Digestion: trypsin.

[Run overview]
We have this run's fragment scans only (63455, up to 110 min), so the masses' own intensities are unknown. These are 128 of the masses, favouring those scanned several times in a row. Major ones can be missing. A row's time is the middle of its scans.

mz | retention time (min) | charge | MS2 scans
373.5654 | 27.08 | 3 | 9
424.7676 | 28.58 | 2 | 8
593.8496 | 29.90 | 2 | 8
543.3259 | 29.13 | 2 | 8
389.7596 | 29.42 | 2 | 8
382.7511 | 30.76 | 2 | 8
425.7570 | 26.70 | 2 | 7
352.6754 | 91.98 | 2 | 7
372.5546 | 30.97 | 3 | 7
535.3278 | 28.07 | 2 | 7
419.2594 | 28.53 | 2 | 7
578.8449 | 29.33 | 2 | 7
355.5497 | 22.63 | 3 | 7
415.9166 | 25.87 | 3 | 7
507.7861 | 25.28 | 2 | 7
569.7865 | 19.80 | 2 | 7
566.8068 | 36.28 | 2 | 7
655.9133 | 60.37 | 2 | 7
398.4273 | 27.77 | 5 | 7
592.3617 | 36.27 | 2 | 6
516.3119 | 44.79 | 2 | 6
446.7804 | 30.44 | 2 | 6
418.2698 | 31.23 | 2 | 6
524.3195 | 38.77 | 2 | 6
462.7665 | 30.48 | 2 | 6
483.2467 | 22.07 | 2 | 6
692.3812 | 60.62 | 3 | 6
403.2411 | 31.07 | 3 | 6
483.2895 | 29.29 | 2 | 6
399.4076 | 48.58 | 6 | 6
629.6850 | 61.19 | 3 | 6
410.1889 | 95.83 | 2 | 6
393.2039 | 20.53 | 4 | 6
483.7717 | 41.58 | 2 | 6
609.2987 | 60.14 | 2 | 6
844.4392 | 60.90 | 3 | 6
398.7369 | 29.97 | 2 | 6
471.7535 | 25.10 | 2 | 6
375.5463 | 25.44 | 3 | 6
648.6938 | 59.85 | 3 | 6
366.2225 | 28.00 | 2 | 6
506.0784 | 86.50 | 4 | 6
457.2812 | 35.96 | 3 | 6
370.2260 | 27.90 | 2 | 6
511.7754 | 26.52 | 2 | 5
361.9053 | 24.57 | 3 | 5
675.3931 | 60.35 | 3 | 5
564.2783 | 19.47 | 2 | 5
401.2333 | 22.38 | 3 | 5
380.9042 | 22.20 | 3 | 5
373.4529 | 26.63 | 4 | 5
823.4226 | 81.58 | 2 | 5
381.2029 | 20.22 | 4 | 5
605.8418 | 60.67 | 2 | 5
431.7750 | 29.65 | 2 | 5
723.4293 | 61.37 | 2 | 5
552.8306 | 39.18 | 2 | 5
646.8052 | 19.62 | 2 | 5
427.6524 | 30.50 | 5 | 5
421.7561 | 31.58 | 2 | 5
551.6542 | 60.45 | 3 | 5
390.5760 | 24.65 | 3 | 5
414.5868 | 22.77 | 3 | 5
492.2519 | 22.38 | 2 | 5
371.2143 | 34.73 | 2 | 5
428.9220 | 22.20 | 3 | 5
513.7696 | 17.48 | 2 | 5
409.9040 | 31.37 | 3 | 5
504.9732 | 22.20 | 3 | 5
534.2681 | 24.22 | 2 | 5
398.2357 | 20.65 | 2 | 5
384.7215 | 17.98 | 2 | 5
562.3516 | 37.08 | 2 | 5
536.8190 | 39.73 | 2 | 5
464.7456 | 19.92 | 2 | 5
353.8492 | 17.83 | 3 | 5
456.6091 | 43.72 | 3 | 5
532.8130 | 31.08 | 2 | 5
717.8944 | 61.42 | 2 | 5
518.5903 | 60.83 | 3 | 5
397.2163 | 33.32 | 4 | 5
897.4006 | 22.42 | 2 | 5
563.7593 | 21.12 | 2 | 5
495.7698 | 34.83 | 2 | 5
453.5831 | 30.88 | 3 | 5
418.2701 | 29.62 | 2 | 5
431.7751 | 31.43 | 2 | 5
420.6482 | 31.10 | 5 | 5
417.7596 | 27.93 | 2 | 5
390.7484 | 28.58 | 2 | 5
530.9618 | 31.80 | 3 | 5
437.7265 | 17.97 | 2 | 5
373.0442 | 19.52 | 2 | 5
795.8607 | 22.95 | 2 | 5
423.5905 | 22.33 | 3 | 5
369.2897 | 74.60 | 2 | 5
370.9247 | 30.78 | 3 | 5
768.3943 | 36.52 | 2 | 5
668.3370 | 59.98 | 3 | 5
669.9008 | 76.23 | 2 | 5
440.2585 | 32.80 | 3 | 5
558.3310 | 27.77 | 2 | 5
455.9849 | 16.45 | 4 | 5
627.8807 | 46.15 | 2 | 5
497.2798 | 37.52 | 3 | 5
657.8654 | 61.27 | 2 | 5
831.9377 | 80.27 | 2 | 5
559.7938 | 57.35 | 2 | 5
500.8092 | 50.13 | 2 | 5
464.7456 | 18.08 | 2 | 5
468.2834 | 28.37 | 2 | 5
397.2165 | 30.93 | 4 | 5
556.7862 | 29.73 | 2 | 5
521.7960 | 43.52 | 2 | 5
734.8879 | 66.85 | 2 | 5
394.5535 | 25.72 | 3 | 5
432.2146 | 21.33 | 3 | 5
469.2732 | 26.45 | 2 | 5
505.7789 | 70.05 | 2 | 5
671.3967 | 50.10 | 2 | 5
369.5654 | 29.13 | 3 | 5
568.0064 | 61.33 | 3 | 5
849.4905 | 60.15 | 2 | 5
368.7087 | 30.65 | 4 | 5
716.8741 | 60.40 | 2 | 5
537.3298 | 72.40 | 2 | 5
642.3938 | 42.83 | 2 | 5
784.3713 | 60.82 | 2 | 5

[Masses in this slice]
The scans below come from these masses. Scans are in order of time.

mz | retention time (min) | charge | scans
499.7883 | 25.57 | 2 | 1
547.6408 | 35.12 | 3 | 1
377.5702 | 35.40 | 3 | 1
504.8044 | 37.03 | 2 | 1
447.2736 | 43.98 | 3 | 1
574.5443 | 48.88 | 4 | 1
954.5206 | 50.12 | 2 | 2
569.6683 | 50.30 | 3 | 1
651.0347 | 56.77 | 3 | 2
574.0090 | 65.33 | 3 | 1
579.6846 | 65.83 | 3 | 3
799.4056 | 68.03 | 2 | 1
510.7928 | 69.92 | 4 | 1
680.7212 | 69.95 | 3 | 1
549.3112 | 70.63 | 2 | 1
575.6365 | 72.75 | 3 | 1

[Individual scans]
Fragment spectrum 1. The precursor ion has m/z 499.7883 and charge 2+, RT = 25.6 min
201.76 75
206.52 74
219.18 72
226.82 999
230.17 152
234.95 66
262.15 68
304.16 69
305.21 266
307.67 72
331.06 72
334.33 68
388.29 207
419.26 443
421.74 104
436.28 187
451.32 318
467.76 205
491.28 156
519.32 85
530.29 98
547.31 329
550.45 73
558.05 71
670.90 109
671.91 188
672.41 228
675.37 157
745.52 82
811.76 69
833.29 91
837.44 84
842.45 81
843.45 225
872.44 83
Peptide matches: unknown

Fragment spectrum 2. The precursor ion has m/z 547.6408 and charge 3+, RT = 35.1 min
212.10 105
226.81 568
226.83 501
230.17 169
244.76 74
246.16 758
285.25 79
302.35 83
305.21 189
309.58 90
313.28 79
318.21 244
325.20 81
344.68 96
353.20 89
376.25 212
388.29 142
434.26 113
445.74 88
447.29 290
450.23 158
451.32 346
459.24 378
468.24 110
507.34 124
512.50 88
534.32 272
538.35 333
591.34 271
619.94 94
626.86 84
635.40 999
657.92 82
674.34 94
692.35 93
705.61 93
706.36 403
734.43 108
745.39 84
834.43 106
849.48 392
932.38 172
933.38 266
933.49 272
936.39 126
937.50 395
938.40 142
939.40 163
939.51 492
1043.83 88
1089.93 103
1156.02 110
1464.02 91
Peptide matches: {"(+304.21)-AASGDQTAPSK(+304.21)": "99%"}
Assignments:
305.21 → intact tag
318.21 → y3++
376.25 → b1+
447.29 → b2+
451.32 → y1+
534.32 → b3+
538.35 → y2+
591.34 → b4+
635.40 → y3+
706.36 → b5+
834.43 → b6+

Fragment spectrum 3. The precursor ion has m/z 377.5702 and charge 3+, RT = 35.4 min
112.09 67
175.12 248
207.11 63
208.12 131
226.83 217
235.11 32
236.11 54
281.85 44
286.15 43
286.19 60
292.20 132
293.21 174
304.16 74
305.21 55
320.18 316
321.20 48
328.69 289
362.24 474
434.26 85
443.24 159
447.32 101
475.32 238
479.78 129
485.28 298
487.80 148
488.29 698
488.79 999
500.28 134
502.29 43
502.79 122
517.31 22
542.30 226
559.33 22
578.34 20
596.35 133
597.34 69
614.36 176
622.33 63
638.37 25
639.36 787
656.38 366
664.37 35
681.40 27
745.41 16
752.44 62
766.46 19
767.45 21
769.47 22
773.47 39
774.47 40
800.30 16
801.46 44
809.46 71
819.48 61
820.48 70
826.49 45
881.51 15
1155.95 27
Peptide matches: {"(+304.21)-GIPVRER": "95%"}
Assignments:
112.09 → R-NH3 immonium
175.12 → y1+
286.15 → y2-H2O+
304.16 → y2+
305.21 → intact tag
320.18 → y5-NH3++
328.69 → y5++
362.24 → b1+
443.24 → y3-NH3+
447.32 → a2+
475.32 → b2+
542.30 → y4-NH3+
559.33 → y4+
638.37 → y5-H2O+
639.36 → y5-NH3+
656.38 → y5+
752.44 → y6-NH3+
769.47 → y6+

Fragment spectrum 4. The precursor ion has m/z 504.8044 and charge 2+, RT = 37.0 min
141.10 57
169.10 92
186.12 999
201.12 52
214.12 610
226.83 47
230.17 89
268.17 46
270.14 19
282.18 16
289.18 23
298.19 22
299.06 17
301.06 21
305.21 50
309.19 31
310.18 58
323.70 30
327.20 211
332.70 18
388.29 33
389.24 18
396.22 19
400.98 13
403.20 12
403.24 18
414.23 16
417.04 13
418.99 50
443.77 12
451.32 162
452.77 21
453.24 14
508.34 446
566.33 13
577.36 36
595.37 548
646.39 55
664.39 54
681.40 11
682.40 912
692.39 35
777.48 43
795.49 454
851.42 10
Peptide matches: {"NVLSSGK(+304.21)": "99%"}
Assignments:
186.12 → a2+
201.12 → int. LS
214.12 → b2+
305.21 → intact tag
309.19 → b3-H2O+
310.18 → b3-NH3+
327.20 → b3+
332.70 → y4-H2O++
389.24 → y5-H2O++
396.22 → b4-H2O+
414.23 → b4+
451.32 → y1+
508.34 → y2+
577.36 → y3-H2O+
595.37 → y3+
664.39 → y4-H2O+
682.40 → y4+
777.48 → y5-H2O+
795.49 → y5+

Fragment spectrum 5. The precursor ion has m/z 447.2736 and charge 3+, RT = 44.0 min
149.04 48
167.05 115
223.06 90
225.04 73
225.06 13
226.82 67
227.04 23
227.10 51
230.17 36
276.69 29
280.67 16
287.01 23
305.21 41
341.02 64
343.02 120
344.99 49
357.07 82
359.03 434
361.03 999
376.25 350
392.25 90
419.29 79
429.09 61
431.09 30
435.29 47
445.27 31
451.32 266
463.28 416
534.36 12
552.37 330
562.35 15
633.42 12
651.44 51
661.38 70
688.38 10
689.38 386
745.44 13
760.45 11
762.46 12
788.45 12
Peptide matches: {"(+304.21)-SAPEVTK(+304.21)": "99%"}
Assignments:
276.69 → y2++
305.21 → intact tag
392.25 → b1+
435.29 → a2+
445.27 → b2-H2O+
451.32 → y1+
463.28 → b2+
534.36 → y2-H2O+
552.37 → y2+
633.42 → y3-H2O+
651.44 → y3+
661.38 → a4+
689.38 → b4+
760.45 → a5+
762.46 → y4-H2O+
788.45 → b5+

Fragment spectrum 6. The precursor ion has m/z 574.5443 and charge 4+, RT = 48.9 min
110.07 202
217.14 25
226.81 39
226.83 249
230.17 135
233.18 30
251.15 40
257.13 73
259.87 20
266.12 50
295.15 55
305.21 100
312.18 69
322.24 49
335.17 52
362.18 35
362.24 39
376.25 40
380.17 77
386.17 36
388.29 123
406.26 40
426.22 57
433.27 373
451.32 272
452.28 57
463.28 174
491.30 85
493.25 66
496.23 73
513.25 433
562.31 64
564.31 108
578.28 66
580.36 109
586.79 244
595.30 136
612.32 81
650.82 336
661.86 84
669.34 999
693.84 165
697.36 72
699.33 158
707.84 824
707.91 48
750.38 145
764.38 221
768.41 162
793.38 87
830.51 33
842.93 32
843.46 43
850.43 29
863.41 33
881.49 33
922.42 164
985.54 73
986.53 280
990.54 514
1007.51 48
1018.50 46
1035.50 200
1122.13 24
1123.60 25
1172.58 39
Peptide matches: {"(+304.21)-QMNDEIHQNLVGVSNHR": "99%"}
Assignments:
110.07 → H immonium
251.15 → int. IH
257.13 → y4++
266.12 → int. HQ
295.15 → y2-NH3+
305.21 → intact tag
312.18 → y2+
335.17 → y6++
380.17 → int. HQN
426.22 → y3+
433.27 → b1+
493.25 → int. IHQN
496.23 → y4-NH3+
513.25 → y4+
564.31 → b2+
578.28 → b7-NH3++
586.79 → b7++
595.30 → y5-NH3+
612.32 → y5+
650.82 → b8++
669.34 → y6+
699.33 → b9-NH3++
707.84 → b9++
764.38 → b10++
768.41 → y7+
793.38 → b4+
881.49 → y8+
922.42 → b5+
1007.51 → a6+
1035.50 → b6+
1123.60 → y10+

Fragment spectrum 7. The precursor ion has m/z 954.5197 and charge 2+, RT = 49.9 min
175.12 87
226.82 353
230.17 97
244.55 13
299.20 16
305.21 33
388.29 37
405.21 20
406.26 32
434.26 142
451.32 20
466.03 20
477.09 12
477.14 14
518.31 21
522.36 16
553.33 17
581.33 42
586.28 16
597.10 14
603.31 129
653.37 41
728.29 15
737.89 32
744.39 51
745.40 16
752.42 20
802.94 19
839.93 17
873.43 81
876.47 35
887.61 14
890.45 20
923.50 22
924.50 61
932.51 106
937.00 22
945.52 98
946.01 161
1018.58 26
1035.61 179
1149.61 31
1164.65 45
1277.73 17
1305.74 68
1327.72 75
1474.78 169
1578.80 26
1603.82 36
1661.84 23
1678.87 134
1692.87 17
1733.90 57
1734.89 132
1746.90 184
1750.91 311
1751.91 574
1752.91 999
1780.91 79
Peptide matches: {"(+304.21)-EFYEK(+304.21)PTTER": "99%"}
Assignments:
175.12 → y1+
305.21 → intact tag
405.21 → y3+
406.26 → a1+
434.26 → b1+
518.31 → y6++
553.33 → a2+
581.33 → b2+
586.28 → y5-NH3+
603.31 → y5+
653.37 → b5++
737.89 → y9++
744.39 → b3+
752.42 → b7++
802.94 → b8++
873.43 → b4+
945.52 → parent-H2O++
946.01 → parent-NH3++
1018.58 → y6-NH3+
1035.61 → y6+
1164.65 → y7+
1277.73 → a5+
1305.74 → b5+
1327.72 → y8+
1474.78 → y9+

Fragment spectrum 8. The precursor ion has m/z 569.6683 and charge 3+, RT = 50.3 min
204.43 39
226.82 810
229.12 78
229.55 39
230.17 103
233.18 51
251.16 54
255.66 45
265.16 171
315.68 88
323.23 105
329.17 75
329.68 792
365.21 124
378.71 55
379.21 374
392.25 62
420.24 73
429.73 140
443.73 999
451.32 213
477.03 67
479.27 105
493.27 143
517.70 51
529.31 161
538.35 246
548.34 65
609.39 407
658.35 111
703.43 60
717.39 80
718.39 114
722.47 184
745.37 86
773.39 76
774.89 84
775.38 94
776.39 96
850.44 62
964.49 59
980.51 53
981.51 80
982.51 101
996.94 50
Peptide matches: {"(+304.21)-SHEVEVIASK(+304.21)": "99%"}
Assignments:
229.12 → int. EV
265.16 → b2++
329.68 → b3++
379.21 → b4++
392.25 → b1+
443.73 → b5++
451.32 → y1+
493.27 → b6++
529.31 → b2+
538.35 → y2+
609.39 → y3+
658.35 → b3+
722.47 → y4+

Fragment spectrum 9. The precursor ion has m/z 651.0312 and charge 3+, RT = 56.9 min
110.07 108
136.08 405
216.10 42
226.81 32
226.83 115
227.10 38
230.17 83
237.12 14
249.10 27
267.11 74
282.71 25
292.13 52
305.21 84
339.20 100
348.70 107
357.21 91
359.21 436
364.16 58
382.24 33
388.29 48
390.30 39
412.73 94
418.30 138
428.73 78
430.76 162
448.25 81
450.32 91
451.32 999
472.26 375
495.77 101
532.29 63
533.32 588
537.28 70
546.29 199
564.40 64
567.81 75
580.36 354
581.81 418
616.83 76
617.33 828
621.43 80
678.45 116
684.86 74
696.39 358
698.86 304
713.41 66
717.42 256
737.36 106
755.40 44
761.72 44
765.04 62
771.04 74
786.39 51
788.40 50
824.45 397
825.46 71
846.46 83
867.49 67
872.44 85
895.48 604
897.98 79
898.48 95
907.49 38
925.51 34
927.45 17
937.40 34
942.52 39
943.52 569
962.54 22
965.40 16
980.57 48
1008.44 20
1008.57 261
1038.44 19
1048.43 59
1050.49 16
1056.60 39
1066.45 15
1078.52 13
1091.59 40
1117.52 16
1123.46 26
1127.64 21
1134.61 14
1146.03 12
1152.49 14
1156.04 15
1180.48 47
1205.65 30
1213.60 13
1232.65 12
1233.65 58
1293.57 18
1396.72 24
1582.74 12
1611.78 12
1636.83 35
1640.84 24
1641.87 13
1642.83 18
Peptide matches: {"(+304.21)-IDYQALPEHEK(+304.21)": "99%"}
Assignments:
110.07 → H immonium
136.08 → Y immonium
227.10 → int. PE
249.10 → int. EH-H2O
267.11 → int. EH
292.13 → int. YQ
305.21 → intact tag
359.21 → y3++
364.16 → int. PEH
390.30 → a1+
418.30 → b1+
451.32 → y1+
472.26 → y5++
533.32 → b2+
580.36 → y2+
696.39 → b3+
717.42 → y3+
824.45 → b4+
846.46 → y4+
867.49 → a5+
895.48 → b5+
925.51 → y5-H2O+
943.52 → y5+
1008.57 → b6+
1056.60 → y6+
1127.64 → y7+

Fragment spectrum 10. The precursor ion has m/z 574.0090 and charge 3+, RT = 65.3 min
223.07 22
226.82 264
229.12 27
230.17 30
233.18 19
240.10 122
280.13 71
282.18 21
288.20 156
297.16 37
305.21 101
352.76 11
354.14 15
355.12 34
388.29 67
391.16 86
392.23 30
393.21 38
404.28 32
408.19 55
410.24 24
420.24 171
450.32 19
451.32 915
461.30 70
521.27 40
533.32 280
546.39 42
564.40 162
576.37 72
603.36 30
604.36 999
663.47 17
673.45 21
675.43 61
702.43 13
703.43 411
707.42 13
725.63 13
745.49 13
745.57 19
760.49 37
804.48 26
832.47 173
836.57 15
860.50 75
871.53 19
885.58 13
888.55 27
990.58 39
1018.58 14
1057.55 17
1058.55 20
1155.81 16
Peptide matches: {"(+304.21)-DLAVEQN(-17.03)VIK(+304.21)": "50%", "(+304.21)-DLAVEQ(-17.03)NVIK(+304.21)": "20%"}
Assignments under the best match:
229.12 → int. VE
305.21 → intact tag
355.12 → int. EQN(-17.03)
420.24 → b1+
451.32 → y1+
533.32 → b2+
546.39 → y2-H2O+
564.40 → y2+
576.37 → a3+
604.36 → b3+
663.47 → y3+
675.43 → a4+
703.43 → b4+
760.49 → y4+
804.48 → a5+
832.47 → b5+
860.50 → parent++
888.55 → y5+
1057.55 → b7+
1058.55 → b7+ M+1

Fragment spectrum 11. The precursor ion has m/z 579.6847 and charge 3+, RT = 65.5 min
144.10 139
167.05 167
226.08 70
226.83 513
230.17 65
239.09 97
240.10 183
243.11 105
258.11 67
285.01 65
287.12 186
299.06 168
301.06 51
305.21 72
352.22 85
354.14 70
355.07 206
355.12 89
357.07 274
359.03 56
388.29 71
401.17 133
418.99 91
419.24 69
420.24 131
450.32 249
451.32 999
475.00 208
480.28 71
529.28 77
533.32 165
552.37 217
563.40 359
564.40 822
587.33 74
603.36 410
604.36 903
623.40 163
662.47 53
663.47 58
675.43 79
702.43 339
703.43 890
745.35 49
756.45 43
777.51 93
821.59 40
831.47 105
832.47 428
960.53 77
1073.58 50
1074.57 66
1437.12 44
Peptide matches: {"(+304.21)-DLAVEQNVIK(+304.21)": "99%"}
Assignments:
240.10 → int. EQ-H2O
243.11 → int. QN
258.11 → int. EQ
305.21 → intact tag
420.24 → b1+
451.32 → y1+
533.32 → b2+
564.40 → y2+
604.36 → b3+
663.47 → y3+
675.43 → a4+
703.43 → b4+
777.51 → y4+
832.47 → b5+
960.53 → b6+
1074.57 → b7+

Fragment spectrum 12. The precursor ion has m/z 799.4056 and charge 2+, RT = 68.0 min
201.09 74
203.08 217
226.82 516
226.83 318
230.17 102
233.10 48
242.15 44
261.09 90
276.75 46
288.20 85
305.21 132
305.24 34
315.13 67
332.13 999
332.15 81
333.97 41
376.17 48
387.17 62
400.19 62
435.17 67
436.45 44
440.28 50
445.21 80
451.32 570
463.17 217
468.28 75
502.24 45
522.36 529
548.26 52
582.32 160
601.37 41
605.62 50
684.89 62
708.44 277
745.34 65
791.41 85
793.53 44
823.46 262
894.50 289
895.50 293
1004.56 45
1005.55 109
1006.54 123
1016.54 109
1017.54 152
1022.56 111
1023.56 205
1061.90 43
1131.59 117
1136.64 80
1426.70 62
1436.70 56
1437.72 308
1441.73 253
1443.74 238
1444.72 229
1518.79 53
Peptide matches: {"MAEMIQADWAK(+304.21)": "99%"}
Assignments:
201.09 → int. AE
203.08 → b2+
233.10 → int. EM-CO
242.15 → int. IQ
261.09 → int. EM
305.21 → intact tag
315.13 → int. QAD
332.13 → b3+
435.17 → a4+
445.21 → int. AEMI
451.32 → y1+
463.17 → b4+
522.36 → y2+
708.44 → y3+
823.46 → y4+
894.50 → y5+
895.50 → y5+ M+1
1004.56 → y6-H2O+
1022.56 → y6+

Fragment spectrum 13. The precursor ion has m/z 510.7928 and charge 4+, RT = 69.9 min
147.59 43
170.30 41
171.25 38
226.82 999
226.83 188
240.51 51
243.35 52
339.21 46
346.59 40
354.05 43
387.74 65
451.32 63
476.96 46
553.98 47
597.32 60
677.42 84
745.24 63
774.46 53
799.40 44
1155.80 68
Peptide matches: {"(+304.21)-YEVSEVIAAPPEK(+304.21)": "90%"}
Assignments:
339.21 → y3++
387.74 → y4++
451.32 → y1+
597.32 → b2+
677.42 → y3+

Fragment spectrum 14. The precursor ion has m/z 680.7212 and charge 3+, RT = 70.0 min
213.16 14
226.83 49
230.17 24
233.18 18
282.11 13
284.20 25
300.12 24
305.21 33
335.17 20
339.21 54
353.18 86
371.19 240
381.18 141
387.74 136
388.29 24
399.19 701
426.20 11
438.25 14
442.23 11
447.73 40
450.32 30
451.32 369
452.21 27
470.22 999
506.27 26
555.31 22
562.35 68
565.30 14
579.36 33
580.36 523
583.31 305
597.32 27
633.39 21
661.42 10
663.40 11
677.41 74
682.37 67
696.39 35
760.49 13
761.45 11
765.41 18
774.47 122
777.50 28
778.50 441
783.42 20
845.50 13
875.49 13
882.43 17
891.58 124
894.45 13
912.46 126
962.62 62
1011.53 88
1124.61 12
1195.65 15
Same neutral mass as scan 13, in a different charge state and at about the same time. Recurring here: that scan's b2+, y1+, y3+, y3++ and y4++.
Peptide matches: {"(+304.21)-YEVSEVIAAPPEK(+304.21)": "99%"}
Assignments:
284.20 → int. VIA
305.21 → intact tag
339.21 → y3++
387.74 → y4++
451.32 → y1+
562.35 → y2-H2O+
580.36 → y2+
597.32 → b2+
677.41 → y3+
696.39 → b3+
765.41 → b4-H2O+
774.47 → y4+
783.42 → b4+
845.50 → y5+
894.45 → b5-H2O+
912.46 → b5+
1011.53 → b6+
1124.61 → b7+
1195.65 → b8+

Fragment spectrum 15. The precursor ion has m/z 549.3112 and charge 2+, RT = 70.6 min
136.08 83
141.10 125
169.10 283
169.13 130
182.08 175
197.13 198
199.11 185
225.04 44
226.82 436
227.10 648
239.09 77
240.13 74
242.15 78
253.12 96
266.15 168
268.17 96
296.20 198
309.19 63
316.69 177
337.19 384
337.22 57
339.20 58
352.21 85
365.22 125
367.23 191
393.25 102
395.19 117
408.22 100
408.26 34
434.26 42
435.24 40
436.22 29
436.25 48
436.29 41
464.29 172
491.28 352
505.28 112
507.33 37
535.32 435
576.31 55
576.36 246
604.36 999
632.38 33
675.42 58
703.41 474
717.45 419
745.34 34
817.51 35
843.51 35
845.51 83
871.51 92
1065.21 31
Peptide matches: {"(+304.21)-EGILQAY": "95%"}
Assignments:
136.08 → Y immonium
182.08 → y1+
253.12 → y2+
434.26 → b1+
491.28 → b2+
576.36 → a3+
604.36 → b3+
717.45 → b4+
817.51 → a5+
845.51 → b5+

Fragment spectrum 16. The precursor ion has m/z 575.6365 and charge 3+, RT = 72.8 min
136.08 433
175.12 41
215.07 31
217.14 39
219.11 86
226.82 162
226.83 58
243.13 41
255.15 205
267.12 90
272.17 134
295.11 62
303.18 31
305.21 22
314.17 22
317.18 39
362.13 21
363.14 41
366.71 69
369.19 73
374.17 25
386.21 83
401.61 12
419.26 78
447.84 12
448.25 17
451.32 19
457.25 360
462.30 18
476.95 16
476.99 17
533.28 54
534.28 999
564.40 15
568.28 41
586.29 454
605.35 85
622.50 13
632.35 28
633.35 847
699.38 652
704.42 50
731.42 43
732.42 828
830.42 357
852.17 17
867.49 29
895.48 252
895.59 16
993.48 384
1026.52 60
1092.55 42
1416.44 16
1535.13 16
Peptide matches: {"(+304.21)-NDVVYMLEANPR": "99%"}
Assignments:
136.08 → Y immonium
175.12 → y1+
243.13 → int. LE
255.15 → y2-NH3+
267.12 → int. YM-CO
272.17 → y2+
295.11 → int. YM
305.21 → intact tag
314.17 → int. DVV
369.19 → y3-NH3+
374.17 → int. MLE
386.21 → y3+
419.26 → b1+
457.25 → y4+
534.28 → b2+
568.28 → y5-H2O+
586.29 → y5+
605.35 → a3+
633.35 → b3+
699.38 → y6+
704.42 → a4+
732.42 → b4+
830.42 → y7+
867.49 → a5+
895.48 → b5+
993.48 → y8+
1026.52 → b6+
1092.55 → y9+

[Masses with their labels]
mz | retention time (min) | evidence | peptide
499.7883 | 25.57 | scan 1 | unknown
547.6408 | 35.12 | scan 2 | (+304.21)-AASGDQTAPSK(+304.21)
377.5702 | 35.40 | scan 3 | (+304.21)-GIPVRER
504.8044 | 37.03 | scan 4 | NVLSSGK(+304.21)
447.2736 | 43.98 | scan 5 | (+304.21)-SAPEVTK(+304.21)
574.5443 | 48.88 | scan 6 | (+304.21)-QMNDEIHQNLVGVSNHR
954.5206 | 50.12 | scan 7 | (+304.21)-EFYEK(+304.21)PTTER
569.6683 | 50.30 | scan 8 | (+304.21)-SHEVEVIASK(+304.21)
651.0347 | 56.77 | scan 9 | (+304.21)-IDYQALPEHEK(+304.21)
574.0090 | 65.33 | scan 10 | (+304.21)-DLAVEQN(-17.03)VIK(+304.21) (uncertain)
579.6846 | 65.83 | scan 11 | (+304.21)-DLAVEQNVIK(+304.21)
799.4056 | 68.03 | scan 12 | MAEMIQADWAK(+304.21)
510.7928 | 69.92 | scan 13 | (+304.21)-YEVSEVIAAPPEK(+304.21)
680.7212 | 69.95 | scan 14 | (+304.21)-YEVSEVIAAPPEK(+304.21)
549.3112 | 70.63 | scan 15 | (+304.21)-EGILQAY
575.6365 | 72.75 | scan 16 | (+304.21)-NDVVYMLEANPR